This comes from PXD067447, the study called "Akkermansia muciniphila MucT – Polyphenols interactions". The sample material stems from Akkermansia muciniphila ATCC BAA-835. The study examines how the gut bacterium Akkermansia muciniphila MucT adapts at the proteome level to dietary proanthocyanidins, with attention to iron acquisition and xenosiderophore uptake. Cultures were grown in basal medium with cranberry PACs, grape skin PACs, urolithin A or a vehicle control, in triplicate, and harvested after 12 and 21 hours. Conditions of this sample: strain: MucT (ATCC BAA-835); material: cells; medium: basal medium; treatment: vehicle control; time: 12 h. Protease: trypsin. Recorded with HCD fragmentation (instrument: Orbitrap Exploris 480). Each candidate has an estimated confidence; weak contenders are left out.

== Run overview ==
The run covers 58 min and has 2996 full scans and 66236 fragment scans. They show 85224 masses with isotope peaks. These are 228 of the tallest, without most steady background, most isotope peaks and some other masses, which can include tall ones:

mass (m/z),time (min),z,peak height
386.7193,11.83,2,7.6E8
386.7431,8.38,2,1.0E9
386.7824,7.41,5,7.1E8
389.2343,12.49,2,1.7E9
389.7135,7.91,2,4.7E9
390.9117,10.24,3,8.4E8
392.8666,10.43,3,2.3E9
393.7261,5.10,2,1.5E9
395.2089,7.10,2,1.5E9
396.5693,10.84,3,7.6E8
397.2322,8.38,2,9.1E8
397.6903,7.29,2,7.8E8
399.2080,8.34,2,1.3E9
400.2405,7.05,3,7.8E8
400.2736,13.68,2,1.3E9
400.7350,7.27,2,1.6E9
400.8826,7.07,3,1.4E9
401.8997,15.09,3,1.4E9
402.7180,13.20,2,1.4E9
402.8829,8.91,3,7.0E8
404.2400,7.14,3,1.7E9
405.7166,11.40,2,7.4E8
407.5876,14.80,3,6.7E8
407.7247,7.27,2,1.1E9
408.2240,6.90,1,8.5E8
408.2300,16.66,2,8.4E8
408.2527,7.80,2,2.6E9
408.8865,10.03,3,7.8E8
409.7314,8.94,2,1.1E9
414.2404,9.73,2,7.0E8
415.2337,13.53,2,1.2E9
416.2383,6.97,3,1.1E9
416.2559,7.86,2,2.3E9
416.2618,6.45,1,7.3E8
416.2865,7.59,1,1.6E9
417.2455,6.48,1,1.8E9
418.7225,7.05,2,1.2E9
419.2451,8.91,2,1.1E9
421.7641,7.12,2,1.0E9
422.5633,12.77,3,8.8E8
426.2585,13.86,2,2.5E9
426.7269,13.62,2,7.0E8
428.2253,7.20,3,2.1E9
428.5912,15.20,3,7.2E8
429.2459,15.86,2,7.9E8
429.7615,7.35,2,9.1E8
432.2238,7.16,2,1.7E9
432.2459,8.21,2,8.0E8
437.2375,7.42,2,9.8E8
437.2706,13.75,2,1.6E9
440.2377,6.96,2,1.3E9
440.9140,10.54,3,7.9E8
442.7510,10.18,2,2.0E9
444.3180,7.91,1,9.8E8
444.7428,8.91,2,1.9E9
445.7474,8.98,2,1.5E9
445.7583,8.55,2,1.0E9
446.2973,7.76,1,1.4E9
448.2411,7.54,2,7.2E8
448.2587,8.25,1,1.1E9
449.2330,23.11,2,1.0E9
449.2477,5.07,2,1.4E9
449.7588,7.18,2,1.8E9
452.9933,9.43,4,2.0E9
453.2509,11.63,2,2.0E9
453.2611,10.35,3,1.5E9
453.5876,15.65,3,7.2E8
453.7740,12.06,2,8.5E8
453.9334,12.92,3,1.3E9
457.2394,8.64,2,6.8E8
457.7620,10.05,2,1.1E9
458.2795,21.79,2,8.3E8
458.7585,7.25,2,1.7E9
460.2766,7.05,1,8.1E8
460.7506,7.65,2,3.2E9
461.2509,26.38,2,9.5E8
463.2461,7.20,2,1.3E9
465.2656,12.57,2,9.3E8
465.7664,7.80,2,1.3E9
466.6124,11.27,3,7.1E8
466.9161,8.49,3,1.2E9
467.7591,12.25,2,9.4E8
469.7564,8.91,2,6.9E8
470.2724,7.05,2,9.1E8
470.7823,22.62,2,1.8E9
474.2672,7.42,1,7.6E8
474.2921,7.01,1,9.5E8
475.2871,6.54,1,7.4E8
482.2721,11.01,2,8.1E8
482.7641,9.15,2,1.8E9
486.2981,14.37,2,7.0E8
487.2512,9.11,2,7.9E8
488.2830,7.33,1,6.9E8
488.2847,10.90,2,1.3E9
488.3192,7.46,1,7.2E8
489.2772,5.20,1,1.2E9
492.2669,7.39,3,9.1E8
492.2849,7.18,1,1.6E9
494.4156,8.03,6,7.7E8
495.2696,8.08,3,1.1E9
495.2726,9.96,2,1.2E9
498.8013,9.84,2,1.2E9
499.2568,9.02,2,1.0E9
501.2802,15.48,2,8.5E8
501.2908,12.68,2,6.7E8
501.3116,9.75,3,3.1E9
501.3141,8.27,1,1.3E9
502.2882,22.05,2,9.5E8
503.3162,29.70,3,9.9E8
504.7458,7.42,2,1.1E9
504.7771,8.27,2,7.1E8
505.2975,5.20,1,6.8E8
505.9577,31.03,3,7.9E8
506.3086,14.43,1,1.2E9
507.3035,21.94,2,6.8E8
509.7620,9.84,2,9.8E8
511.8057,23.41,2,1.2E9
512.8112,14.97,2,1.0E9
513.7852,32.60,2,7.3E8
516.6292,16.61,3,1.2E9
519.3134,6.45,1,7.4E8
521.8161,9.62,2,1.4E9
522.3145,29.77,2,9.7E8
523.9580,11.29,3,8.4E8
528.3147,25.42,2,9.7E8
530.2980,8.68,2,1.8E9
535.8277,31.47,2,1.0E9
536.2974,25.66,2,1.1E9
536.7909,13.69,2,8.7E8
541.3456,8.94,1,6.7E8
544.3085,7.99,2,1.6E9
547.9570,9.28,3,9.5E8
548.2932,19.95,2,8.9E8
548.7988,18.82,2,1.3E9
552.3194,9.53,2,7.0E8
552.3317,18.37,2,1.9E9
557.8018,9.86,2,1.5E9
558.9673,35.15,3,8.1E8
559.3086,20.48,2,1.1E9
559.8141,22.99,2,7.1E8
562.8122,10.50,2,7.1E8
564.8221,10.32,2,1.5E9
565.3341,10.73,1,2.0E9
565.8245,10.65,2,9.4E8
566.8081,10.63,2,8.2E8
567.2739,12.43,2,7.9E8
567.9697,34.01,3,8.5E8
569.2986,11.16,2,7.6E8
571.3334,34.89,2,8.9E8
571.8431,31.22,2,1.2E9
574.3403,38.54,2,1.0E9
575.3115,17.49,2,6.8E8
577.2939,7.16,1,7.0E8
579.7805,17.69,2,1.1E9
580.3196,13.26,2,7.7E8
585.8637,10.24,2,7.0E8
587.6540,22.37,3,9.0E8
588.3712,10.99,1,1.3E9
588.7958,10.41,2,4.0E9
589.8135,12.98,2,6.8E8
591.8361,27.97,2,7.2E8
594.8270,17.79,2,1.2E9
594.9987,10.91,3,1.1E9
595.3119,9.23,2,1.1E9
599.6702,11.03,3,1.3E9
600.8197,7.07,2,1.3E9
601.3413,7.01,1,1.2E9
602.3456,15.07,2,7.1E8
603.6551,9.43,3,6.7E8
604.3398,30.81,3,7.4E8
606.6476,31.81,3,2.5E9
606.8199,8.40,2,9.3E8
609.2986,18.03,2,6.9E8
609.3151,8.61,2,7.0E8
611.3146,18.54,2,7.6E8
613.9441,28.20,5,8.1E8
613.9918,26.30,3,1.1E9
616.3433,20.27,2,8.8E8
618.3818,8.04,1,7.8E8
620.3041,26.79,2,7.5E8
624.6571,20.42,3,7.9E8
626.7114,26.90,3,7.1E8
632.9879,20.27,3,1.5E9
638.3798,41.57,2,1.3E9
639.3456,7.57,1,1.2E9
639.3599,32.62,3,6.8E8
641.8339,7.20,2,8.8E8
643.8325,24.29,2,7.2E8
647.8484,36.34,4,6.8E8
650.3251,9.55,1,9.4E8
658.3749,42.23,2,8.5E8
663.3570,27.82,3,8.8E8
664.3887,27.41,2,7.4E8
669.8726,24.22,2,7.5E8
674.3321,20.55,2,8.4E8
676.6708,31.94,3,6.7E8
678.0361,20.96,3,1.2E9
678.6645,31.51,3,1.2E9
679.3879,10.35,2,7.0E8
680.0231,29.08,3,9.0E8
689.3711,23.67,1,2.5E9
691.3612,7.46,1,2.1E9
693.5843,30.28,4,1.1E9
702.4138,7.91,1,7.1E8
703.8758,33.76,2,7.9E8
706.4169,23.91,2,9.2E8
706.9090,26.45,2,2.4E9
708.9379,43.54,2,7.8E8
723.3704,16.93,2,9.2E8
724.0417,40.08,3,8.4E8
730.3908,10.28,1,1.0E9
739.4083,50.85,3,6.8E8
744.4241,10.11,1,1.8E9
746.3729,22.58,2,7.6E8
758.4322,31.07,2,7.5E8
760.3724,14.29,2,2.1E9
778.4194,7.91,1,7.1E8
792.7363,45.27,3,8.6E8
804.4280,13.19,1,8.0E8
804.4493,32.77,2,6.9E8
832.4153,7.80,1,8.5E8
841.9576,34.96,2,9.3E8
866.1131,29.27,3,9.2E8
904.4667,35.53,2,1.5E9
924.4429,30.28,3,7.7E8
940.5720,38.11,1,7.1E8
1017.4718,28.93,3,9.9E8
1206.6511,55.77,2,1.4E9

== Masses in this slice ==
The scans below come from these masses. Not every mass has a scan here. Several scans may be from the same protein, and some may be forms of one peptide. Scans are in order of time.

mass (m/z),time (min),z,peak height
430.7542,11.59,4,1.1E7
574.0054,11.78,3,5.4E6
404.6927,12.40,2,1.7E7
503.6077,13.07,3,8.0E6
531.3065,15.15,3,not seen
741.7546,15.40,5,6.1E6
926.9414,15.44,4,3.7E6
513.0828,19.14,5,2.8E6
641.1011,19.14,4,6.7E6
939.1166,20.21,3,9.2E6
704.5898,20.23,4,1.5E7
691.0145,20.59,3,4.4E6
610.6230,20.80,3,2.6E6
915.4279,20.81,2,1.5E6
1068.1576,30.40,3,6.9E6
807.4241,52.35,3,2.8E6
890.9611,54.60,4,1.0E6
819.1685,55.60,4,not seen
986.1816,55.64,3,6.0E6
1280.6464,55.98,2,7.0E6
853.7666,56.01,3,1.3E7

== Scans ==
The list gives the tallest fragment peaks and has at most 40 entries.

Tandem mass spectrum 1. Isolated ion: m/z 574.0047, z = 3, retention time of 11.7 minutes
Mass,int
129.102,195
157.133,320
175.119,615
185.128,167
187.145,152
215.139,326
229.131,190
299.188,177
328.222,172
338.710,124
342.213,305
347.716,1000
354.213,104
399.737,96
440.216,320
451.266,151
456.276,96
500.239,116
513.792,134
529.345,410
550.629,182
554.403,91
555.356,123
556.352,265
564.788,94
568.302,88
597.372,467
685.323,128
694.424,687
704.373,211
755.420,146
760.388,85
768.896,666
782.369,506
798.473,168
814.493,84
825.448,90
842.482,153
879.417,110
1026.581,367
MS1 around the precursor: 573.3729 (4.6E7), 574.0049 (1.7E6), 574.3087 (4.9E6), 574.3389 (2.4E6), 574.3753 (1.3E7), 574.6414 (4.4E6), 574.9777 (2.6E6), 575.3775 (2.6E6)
Rank 1: KKVVVEDLDPPAGKPK (probable, 90%)
Annotated peaks: 597.372 is y6; 299.188 is y6++; 694.424 is y7; 347.716 is y7++; 129.102 is b2++; 554.403 is b5; 798.473 is b7; 399.737 is b7++; 456.276 is b8++; 1026.581 is b9; 513.792 is b9++; 354.213 is int(PAGK); 451.266 is int(PPAGK)
Probable co-eluting peptide: ALEKRPFPPGQHGMR/3 at m/z 574.31, with 175.119 is y1; 185.128 is b2; 500.239 is y4; 685.323 is y6; 782.369 is y7; 842.482 is b7

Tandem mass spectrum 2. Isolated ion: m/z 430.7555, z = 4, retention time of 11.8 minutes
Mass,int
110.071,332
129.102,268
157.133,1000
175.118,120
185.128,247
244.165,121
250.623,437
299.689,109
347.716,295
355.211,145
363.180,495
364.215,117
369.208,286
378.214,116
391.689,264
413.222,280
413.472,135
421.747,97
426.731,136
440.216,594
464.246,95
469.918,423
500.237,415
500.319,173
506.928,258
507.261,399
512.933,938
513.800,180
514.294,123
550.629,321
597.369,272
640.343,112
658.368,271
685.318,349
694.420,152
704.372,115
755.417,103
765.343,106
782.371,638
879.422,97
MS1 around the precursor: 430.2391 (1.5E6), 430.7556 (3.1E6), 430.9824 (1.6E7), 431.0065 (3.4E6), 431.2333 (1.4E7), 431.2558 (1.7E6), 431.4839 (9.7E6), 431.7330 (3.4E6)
Same neutral mass as scan 1, at another charge and at about the same time. Shared peaks include that scan's b2++, b9++, y6, y7 and y7++.
Rank 1: KKVVVEDLDPPAGKPK (probable, 90%)
Annotated peaks: 244.165 is y2; 500.319 is y5; 597.369 is y6; 694.420 is y7; 347.716 is y7++; 129.102 is b2++; 513.800 is b9++
Probable co-eluting peptide: ALEKRPFPPGQHGMR/4 at m/z 430.98, with 175.118 is y1; 185.128 is b2; 363.180 is y3; 500.237 is y4; 685.318 is y6; 782.371 is y7; 879.422 is y8

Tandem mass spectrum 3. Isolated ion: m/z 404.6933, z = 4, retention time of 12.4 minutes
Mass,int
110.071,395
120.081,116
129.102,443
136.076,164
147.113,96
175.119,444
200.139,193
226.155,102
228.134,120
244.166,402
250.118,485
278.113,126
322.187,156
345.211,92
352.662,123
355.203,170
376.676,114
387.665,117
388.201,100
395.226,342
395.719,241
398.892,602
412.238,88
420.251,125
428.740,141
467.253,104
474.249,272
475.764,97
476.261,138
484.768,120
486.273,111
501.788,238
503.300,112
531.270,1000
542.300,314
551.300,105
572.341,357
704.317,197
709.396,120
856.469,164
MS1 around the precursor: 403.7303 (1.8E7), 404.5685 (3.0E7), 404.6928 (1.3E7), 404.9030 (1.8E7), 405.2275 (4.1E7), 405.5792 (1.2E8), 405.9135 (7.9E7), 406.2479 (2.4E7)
Rank 1: none found

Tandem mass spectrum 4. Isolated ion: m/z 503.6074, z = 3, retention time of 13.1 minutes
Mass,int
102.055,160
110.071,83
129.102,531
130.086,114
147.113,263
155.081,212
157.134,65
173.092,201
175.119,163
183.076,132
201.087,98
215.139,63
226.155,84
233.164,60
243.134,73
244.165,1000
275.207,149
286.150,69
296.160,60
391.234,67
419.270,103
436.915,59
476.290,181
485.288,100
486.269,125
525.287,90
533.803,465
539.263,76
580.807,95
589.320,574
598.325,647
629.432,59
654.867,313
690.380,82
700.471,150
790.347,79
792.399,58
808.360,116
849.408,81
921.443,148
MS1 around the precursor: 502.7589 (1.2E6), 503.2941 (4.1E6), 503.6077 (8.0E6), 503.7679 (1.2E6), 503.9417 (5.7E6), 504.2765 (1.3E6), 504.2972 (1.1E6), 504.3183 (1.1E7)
Rank 1: EALEDNHAQLLKK (confident, 99%)
Annotated peaks: 147.113 is y1; 275.207 is y2; 629.432 is y5; 700.471 is y6; 419.270 is y7++; 476.290 is y8++; 533.803 is y9++; 598.325 is y10++; 654.867 is y11++; 436.915 is y11+++; 690.380 is y12++; 201.087 is b2; 129.102 is y1-H2O; 130.086 is y1-NH3; 525.287 is y9-NH3++; 589.320 is y10-H2O++; 183.076 is b2-H2O; 296.160 is b3-H2O; 102.055 is a1; 173.092 is a2; 215.139 is int(LE-CO); 243.134 is int(LE); 110.071 is imm H

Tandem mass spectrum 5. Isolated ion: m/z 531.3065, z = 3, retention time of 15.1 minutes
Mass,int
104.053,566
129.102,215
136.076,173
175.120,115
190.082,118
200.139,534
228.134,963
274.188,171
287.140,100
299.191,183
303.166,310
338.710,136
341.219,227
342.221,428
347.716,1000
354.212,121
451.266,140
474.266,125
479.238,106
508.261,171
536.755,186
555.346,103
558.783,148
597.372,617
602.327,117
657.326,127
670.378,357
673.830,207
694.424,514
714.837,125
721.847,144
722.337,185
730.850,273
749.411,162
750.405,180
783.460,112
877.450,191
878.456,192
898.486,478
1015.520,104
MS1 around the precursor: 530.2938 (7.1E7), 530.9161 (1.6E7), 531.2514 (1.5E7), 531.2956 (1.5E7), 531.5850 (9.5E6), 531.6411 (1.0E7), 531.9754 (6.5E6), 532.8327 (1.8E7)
Relative to scan 1, this peptide measures about 128.09 Da lighter. Recurring here: that scan's y6, y6++, y7 and y7++. Moved by the same mass: scan 1's b7 to 670.378 (b6 here), b9 to 898.486 (b8 here).
Rank 1: KVVVEDLDPPAGKPK (probable, 90%)
Annotated peaks: 597.372 is y6; 299.191 is y6++; 694.424 is y7; 347.716 is y7++; 555.346 is b5; 670.378 is b6; 783.460 is b7; 898.486 is b8; 129.102 is y1-H2O; 354.212 is int(PAGK); 451.266 is int(PPAGK)

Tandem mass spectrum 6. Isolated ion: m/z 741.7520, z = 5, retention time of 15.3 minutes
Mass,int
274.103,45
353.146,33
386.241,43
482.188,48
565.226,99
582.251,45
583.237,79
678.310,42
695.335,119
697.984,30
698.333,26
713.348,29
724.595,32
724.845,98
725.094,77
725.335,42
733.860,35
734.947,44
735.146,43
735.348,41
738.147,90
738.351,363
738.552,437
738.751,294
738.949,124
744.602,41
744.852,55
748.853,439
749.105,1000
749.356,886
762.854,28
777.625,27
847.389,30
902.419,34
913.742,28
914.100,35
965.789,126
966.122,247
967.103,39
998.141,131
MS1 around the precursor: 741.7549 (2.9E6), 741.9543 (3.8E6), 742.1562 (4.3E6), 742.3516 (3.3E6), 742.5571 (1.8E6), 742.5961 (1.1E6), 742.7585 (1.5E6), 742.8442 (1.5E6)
Rank 1: QPSGETLPPAEDETRFAPKENGGEHKDENSAPAAK (possible, 60%) or another sequence or form (possible, 40%)
Annotated peaks: 386.241 is y4; 902.419 is y9; 762.854 is y15++; 965.789 is y27+++; 998.141 is y28+++; 713.348 is b7; 353.146 is b4-NH3; 482.188 is b5-NH3; 582.251 is b6-H2O; 583.237 is b6-NH3; 695.335 is b7-H2O; 738.147 is p-H2O^5; 738.351 is p-NH3^5; 274.103 is int(SGE); 738.552 is p-NH3^5 isotope; 738.751 is p-NH3^5 2nd isotope; 738.949 is p-NH3^5 3rd isotope; 966.122 is y27+++ isotope

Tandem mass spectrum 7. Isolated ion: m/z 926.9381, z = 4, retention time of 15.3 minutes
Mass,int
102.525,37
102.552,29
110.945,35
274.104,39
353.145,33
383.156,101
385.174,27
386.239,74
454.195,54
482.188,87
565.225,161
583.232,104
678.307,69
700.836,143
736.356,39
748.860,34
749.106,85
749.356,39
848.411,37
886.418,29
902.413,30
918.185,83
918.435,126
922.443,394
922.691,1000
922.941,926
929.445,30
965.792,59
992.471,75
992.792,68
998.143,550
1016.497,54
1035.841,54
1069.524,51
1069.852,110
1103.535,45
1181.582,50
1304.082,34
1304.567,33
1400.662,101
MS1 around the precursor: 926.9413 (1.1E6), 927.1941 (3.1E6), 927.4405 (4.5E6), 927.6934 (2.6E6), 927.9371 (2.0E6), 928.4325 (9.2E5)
Rank 1: QPSGETLPPAEDETRFAPKENGGEHKDENSAPAAK (possible, 60%) or another sequence or form (possible, 40%)
Annotated peaks: 386.239 is y4; 902.413 is y9; 965.792 is y27+++; 998.143 is y28+++; 1035.841 is y29+++; 1069.524 is y30+++; 353.145 is b4-NH3; 482.188 is b5-NH3; 583.232 is b6-NH3; 922.443 is p-H2O++++; 922.691 is p-NH3++++; 274.104 is int(SGE); 922.941 is p-NH3++++ isotope; 1069.852 is y30+++ isotope

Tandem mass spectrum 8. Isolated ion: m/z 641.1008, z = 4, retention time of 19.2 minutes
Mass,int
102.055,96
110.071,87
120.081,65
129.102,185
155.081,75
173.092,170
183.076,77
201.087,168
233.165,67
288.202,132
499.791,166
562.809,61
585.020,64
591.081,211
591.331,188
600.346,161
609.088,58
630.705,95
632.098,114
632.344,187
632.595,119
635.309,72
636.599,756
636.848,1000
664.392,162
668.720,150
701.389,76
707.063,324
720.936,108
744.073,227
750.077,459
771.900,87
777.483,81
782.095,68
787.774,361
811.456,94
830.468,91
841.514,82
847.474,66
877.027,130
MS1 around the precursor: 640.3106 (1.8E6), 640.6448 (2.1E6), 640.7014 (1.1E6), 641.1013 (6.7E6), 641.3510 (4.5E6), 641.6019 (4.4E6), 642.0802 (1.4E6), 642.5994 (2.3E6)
Rank 1: EALEDNHAQLLKKQEQLREIR (confident, 99%)
Annotated peaks: 288.202 is y2; 600.346 is y9++; 664.392 is y10++; 720.936 is y11++; 777.483 is y12++; 841.514 is y13++; 877.027 is y14++; 585.020 is y14+++; 630.705 is y15+++; 668.720 is y16+++; 707.063 is y17+++; 750.077 is y18+++; 562.809 is y18++++; 787.774 is y19+++; 591.081 is y19++++; 811.456 is y20+++; 201.087 is b2; 183.076 is b2-H2O; 102.055 is a1; 173.092 is a2; 636.599 is p-H2O++++; 636.848 is p-NH3++++; 110.071 is imm H; 591.331 is y19++++ isotope

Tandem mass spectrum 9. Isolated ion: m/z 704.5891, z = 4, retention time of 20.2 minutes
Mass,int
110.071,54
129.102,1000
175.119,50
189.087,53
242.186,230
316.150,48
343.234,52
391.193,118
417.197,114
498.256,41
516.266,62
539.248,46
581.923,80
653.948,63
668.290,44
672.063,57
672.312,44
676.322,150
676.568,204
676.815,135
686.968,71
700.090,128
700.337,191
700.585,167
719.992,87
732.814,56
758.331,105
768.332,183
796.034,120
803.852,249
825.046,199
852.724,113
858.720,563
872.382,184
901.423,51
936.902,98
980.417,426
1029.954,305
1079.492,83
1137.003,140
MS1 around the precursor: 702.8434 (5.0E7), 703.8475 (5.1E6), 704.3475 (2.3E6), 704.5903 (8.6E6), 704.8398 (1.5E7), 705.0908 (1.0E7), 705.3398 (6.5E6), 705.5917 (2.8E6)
Rank 1: LKTSLDVVSEHAAEEESARQEDSER (confident, 99%)
Annotated peaks: 175.119 is y1; 391.193 is y3; 539.248 is y9++; 668.290 is y11++; 732.814 is y12++; 768.332 is y13++; 803.852 is y14++; 872.382 is y15++; 581.923 is y15+++; 936.902 is y16++; 980.417 is y17++; 653.948 is y17+++; 1029.954 is y18++; 686.968 is y18+++; 1079.492 is y19++; 719.992 is y19+++; 1137.003 is y20++; 758.331 is y20+++; 796.034 is y21+++; 825.046 is y22+++; 858.720 is y23+++; 901.423 is y24+++; 676.322 is y24++++; 242.186 is b2; 343.234 is b3; 700.090 is p-H2O++++; 700.337 is p-NH3++++; 189.087 is int(TS); 316.150 is int(SLD); 417.197 is int(TSLD); 110.071 is imm H; 676.568 is y24++++ isotope; 676.815 is y24++++ 2nd isotope; 700.585 is p-NH3++++ isotope

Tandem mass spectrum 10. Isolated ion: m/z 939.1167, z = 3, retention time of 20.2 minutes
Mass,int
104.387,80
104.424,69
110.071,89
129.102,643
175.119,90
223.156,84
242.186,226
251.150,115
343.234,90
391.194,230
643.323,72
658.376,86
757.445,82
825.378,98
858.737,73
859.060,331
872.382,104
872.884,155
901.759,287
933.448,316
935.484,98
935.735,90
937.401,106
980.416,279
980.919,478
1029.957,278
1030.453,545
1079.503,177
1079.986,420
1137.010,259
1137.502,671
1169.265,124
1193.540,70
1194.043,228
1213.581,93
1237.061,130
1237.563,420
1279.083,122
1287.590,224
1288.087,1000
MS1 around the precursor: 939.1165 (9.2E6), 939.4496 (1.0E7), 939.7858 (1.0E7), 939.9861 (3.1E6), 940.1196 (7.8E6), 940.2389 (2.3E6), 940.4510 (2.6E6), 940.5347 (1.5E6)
Same neutral mass as scan 9, at another charge and at about the same time. The peaks in common include that scan's b2, b3, y1, y3, y15++, y17++, y18++ and y20++.
Rank 1: LKTSLDVVSEHAAEEESARQEDSER (probable, 90%)
Annotated peaks: 175.119 is y1; 391.194 is y3; 872.382 is y15++; 980.416 is y17++; 1029.957 is y18++; 1137.010 is y20++; 1193.540 is y21++; 1237.061 is y22++; 1287.590 is y23++; 242.186 is b2; 343.234 is b3; 658.376 is b6; 757.445 is b7; 933.448 is p-NH3+++; 110.071 is imm H; 872.884 is y15++ isotope; 980.919 is y17++ isotope; 1030.453 is y18++ isotope; 1137.502 is y20++ isotope

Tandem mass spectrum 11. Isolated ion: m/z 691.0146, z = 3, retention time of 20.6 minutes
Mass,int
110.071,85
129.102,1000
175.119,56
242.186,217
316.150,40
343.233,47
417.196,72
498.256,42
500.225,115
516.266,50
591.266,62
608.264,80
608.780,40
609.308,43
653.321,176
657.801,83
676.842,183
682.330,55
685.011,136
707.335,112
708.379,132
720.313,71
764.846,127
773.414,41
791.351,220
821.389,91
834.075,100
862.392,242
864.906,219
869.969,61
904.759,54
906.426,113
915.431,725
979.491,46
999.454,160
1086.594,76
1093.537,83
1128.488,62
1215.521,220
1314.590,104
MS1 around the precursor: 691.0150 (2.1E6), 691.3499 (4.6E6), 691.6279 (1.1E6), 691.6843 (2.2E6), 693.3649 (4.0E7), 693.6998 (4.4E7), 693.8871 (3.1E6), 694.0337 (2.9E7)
Relative to scan 9, the neutral mass is about 744.31 Da lighter. The peaks in common include that scan's b2, b3 and y1. Shifted by that mass, divided by the ion's charge: that scan's y15++ to 500.225 (y9++ here), y17++ to 608.264 (y11++ here), y18++ to 657.801 (y12++ here), y19++ to 707.335 (y13++ here), y20++ to 764.846 (y14++ here).
Rank 1: LKTSLDVVSEHAAEEESAR (confident, 99%)
Annotated peaks: 175.119 is y1; 591.266 is y5; 720.313 is y6; 791.351 is y7; 862.392 is y8; 999.454 is y9; 500.225 is y9++; 1128.488 is y10; 1215.521 is y11; 608.264 is y11++; 1314.590 is y12; 657.801 is y12++; 707.335 is y13++; 764.846 is y14++; 821.389 is y15++; 864.906 is y16++; 915.431 is y17++; 653.321 is y18+++; 242.186 is b2; 343.233 is b3; 906.426 is y17-H2O++; 685.011 is p-H2O+++; 316.150 is int(SLD); 417.196 is int(TSLD); 110.071 is imm H

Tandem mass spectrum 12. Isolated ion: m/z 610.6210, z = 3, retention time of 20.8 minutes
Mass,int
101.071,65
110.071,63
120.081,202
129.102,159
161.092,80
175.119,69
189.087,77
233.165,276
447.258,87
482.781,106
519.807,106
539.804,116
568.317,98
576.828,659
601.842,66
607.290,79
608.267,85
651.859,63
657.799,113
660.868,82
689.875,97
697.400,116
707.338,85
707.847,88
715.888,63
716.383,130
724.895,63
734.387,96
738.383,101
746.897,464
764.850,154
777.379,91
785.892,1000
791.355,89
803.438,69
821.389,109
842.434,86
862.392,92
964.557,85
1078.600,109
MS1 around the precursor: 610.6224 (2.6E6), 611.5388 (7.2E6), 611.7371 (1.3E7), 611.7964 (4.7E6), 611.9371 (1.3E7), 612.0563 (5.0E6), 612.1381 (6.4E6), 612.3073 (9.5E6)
Relative to scan 11, this peptide measures about 241.18 Da lighter. Shared peaks include that scan's y1, y7, y8, y11++, y12++, y13++, y14++ and y15++.
Rank 1: TSLDVVSEHAAEEESAR (confident, 99%)
Annotated peaks: 175.119 is y1; 791.355 is y7; 862.392 is y8; 608.267 is y11++; 657.799 is y12++; 707.338 is y13++; 764.850 is y14++; 821.389 is y15++; 189.087 is b2; 161.092 is a2; 110.071 is imm H

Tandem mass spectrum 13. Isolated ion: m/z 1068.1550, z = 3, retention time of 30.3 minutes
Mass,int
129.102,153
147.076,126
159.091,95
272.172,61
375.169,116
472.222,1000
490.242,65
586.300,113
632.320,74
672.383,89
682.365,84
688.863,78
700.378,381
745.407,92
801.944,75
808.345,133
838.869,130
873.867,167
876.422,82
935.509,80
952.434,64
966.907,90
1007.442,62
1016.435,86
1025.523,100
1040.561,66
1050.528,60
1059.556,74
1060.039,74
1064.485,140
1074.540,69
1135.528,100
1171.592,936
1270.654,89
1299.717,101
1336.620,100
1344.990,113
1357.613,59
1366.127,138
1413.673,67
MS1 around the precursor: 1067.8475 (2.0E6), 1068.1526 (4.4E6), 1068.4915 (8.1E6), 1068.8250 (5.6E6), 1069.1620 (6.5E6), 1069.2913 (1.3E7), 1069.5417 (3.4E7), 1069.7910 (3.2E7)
Rank 1: IETPTHTGDSGSSSSGNMWVPPAHSPLPPMQ (probable, 90%)
Annotated peaks: 147.076 is y1; 375.169 is y3; 472.222 is y4; 682.365 is y6; 1074.540 is y10; 1171.592 is y11; 586.300 is y11++; 1270.654 is y12; 952.434 is b9; 808.345 is b17++; 873.867 is b18++; 966.907 is b19++; 1016.435 is b20++; 1366.127 is b27++; 1007.442 is b20-H2O++; 490.242 is int(PPAHS); 159.091 is imm W

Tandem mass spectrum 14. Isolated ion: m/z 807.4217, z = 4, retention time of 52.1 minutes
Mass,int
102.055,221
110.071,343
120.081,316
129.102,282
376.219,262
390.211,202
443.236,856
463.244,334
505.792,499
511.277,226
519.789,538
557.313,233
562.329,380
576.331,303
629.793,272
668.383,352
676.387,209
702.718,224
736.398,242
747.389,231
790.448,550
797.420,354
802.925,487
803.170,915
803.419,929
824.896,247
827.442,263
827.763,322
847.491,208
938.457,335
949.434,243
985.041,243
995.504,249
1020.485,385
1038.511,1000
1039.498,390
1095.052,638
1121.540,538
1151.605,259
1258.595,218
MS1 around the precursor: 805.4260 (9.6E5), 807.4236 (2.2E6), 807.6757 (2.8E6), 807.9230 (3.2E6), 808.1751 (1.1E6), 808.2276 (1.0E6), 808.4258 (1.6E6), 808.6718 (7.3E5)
Rank 1: NRTAPKEQLLSLLDIFEHTASDLEETQK (confident, 99%)
Annotated peaks: 376.219 is y3; 747.389 is y6; 949.434 is y8; 1020.485 is y9; 1121.540 is y10; 1258.595 is y11; 629.793 is y11++; 938.457 is y16++; 1038.511 is y18++; 1095.052 is y19++; 1151.605 is y20++; 443.236 is b4; 668.383 is b6; 797.420 is b7; 463.244 is b8++; 519.789 is b9++; 576.331 is b10++; 676.387 is b12++; 790.448 is b14++; 985.041 is b17++; 702.718 is b18+++; 736.398 is b19+++; 827.442 is b22+++; 129.102 is y1-H2O; 390.211 is b7-H2O++; 511.277 is b9-NH3++; 802.925 is p-H2O++++; 803.170 is p-NH3++++; 102.055 is imm E; 110.071 is imm H; 120.081 is imm F; 803.419 is p-NH3++++ isotope

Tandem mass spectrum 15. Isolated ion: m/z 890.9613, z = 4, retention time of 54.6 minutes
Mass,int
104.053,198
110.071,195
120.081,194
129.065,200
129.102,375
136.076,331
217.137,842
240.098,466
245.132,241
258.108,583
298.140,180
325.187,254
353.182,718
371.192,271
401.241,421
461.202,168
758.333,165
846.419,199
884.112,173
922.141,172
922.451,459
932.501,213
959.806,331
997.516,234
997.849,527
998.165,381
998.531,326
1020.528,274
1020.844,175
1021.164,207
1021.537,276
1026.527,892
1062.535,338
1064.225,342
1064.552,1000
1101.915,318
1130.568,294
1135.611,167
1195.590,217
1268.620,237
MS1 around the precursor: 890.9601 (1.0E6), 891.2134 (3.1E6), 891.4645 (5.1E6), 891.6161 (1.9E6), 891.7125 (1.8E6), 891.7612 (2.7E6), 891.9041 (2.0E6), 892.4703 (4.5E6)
Rank 1: EQLLSLLDIFEHTASDLEETQKSIEKEKMR (possible, 60%) or another sequence or form (possible, 40%)
Annotated peaks: 1130.568 is y19++; 1268.620 is y21++; 959.806 is y24+++; 997.516 is y25+++; 1026.527 is y26+++; 1064.225 is y27+++; 1101.915 is y28+++; 258.108 is b2; 371.192 is b3; 240.098 is b2-H2O; 353.182 is b3-H2O; 104.053 is imm M; 110.071 is imm H; 120.081 is imm F; 997.849 is y25+++ isotope; 1064.552 is y27+++ isotope

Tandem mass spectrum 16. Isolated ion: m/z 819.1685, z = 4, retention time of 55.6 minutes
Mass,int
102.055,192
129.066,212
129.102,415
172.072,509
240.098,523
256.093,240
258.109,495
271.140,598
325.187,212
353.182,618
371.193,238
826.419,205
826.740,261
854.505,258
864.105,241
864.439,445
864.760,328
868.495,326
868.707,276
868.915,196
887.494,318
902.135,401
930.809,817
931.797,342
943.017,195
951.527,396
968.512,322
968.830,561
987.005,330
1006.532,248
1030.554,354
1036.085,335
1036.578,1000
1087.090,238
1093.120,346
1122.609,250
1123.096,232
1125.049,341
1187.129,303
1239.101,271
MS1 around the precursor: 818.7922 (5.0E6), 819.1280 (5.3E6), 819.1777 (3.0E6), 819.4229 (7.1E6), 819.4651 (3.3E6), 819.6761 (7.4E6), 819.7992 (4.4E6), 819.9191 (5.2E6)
Rank 1: EQLLSLLDIFEHTASDLEETQKSIEKEK (probable, 90%)
Annotated peaks: 987.005 is y17++; 1125.049 is y19++; 1239.101 is y21++; 826.419 is y21+++; 864.105 is y22+++; 930.809 is y24+++; 968.512 is y25+++; 258.109 is b2; 371.193 is b3; 129.102 is y1-H2O; 240.098 is b2-H2O; 353.182 is b3-H2O; 102.055 is a1; 864.439 is y22+++ isotope

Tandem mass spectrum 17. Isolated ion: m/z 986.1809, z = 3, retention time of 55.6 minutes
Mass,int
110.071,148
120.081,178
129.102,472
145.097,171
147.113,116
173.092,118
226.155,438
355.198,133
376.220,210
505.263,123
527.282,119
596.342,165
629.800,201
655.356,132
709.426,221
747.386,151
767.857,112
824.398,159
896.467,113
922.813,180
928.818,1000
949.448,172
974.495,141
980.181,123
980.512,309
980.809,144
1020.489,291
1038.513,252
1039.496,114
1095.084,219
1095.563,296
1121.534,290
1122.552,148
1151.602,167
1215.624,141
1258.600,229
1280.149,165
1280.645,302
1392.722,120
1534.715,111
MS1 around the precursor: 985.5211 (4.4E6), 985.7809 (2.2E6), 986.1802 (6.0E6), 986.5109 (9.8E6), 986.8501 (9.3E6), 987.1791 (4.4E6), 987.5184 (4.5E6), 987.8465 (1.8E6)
Compared with scan 14, this peptide measures about 270.14 Da lighter. Shared peaks include that scan's y6, y8, y9, y10, y11, y11++, y18++ and y20++. Moved by the same mass: scan 14's b7 to 527.282 (b5 here).
Rank 1: TAPKEQLLSLLDIFEHTASDLEETQK (confident, 99%)
Annotated peaks: 147.113 is y1; 376.220 is y3; 505.263 is y4; 747.386 is y6; 949.448 is y8; 1020.489 is y9; 1121.534 is y10; 1258.600 is y11; 629.800 is y11++; 1534.715 is y13; 767.857 is y13++; 824.398 is y14++; 1038.513 is y18++; 1151.602 is y20++; 1215.624 is y21++; 1280.149 is y22++; 896.467 is y23+++; 1392.722 is y24++; 928.818 is y24+++; 173.092 is b2; 527.282 is b5; 129.102 is y1-H2O; 145.097 is a2; 980.181 is p-H2O+++; 980.512 is p-NH3+++; 226.155 is int(PK); 355.198 is int(PKE); 596.342 is int(PKEQL); 709.426 is int(PKEQLL); 110.071 is imm H; 120.081 is imm F; 1280.645 is y22++ isotope

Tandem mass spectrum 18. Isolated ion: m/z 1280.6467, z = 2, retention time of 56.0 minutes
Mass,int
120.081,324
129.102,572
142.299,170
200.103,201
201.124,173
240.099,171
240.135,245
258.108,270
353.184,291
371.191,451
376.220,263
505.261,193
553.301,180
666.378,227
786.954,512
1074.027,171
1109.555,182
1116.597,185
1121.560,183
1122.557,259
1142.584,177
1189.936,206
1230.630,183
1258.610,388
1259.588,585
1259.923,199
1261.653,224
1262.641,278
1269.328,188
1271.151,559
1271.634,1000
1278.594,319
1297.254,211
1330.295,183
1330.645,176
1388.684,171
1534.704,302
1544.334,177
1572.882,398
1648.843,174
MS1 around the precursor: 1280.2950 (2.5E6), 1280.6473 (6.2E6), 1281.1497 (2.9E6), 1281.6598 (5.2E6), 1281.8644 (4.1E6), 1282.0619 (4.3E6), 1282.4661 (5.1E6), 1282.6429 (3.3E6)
Rank 1: EQLLSLLDIFEHTASDLEETQK with an M+1 precursor (probable, 90%)
Annotated peaks: 376.220 is y3; 505.261 is y4; 1534.704 is y13; 258.108 is b2; 371.191 is b3; 129.102 is y1-H2O; 1142.584 is y20-H2O++; 240.099 is b2-H2O; 353.184 is b3-H2O; 553.301 is b5-H2O; 666.378 is b6-H2O; 1271.151 is p-H2O++; 1271.634 is p-NH3++; 201.124 is int(LS); 120.081 is imm F

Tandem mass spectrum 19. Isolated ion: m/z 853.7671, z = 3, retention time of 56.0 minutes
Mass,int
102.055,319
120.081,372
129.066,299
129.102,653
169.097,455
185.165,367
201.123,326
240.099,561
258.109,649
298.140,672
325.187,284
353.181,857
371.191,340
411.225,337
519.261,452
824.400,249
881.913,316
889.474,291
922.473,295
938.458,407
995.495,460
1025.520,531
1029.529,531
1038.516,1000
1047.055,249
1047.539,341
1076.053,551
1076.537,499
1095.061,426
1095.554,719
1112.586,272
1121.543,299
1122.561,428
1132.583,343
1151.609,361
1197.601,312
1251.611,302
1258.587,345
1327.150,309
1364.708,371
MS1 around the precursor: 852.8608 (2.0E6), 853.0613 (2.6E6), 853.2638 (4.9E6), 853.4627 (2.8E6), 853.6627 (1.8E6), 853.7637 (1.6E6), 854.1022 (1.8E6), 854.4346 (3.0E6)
Compared with scan 17, the neutral mass is about 397.24 Da lighter. The peaks in common include scan 17's y10, y11, y14++, y18++ and y20++.
Rank 1: EQLLSLLDIFEHTASDLEETQK (probable, 90%)
Annotated peaks: 1121.543 is y10; 1258.587 is y11; 824.400 is y14++; 881.913 is y15++; 938.458 is y16++; 1038.516 is y18++; 1095.061 is y19++; 1151.609 is y20++; 258.109 is b2; 371.191 is b3; 129.102 is y1-H2O; 240.099 is b2-H2O; 353.181 is b3-H2O; 102.055 is a1; 120.081 is imm F; 1095.554 is y19++ isotope

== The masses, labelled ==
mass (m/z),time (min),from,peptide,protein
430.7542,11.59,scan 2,KKVVVEDLDPPAGKPK,Uncharacterized protein (B2UL34)
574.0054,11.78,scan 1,KKVVVEDLDPPAGKPK,Uncharacterized protein (B2UL34)
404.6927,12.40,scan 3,unlabelled,-
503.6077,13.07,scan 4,EALEDNHAQLLKK,Uncharacterized protein (B2UL34)
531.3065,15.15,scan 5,KVVVEDLDPPAGKPK,Uncharacterized protein (B2UL34)
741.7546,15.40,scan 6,QPSGETLPPAEDETRFAPKENGGEHKDENSAPAAK (uncertain),"Uncharacterized protein (B2UL34), if the peptide is right"
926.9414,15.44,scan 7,QPSGETLPPAEDETRFAPKENGGEHKDENSAPAAK (uncertain),"Uncharacterized protein (B2UL34), if the peptide is right"
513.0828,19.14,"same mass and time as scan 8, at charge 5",EALEDNHAQLLKKQEQLREIR,Uncharacterized protein (B2UL34)
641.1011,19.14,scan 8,EALEDNHAQLLKKQEQLREIR,Uncharacterized protein (B2UL34)
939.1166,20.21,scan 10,LKTSLDVVSEHAAEEESARQEDSER,Uncharacterized protein (B2UL34)
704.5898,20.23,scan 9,LKTSLDVVSEHAAEEESARQEDSER,Uncharacterized protein (B2UL34)
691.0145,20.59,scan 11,LKTSLDVVSEHAAEEESAR,Uncharacterized protein (B2UL34)
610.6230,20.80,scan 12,TSLDVVSEHAAEEESAR,Uncharacterized protein (B2UL34)
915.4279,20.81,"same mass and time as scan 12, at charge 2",TSLDVVSEHAAEEESAR,Uncharacterized protein (B2UL34)
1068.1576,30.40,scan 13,IETPTHTGDSGSSSSGNMWVPPAHSPLPPMQ,Uncharacterized protein (B2UL34)
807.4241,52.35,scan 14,NRTAPKEQLLSLLDIFEHTASDLEETQK,Uncharacterized protein (B2UL34)
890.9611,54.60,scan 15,EQLLSLLDIFEHTASDLEETQKSIEKEKMR (uncertain),"Uncharacterized protein (B2UL34), if the peptide is right"
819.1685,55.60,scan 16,EQLLSLLDIFEHTASDLEETQKSIEKEK,Uncharacterized protein (B2UL34)
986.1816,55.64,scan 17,TAPKEQLLSLLDIFEHTASDLEETQK,Uncharacterized protein (B2UL34)
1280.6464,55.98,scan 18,EQLLSLLDIFEHTASDLEETQK with an M+1 precursor,Uncharacterized protein (B2UL34)
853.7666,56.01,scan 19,EQLLSLLDIFEHTASDLEETQK,Uncharacterized protein (B2UL34)

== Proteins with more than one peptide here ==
- Scans 1, 2, 4, 5, 8, 9, 10, 11, 12, 13, 14, 16, 17, 18 and 19: 12 peptides of Uncharacterized protein (Amuc_1485, B2UL34). These scans cover residues 46-70, 113-167 and 288-334 of its 334 residues. Scans 6, 7 and 15 may belong here too.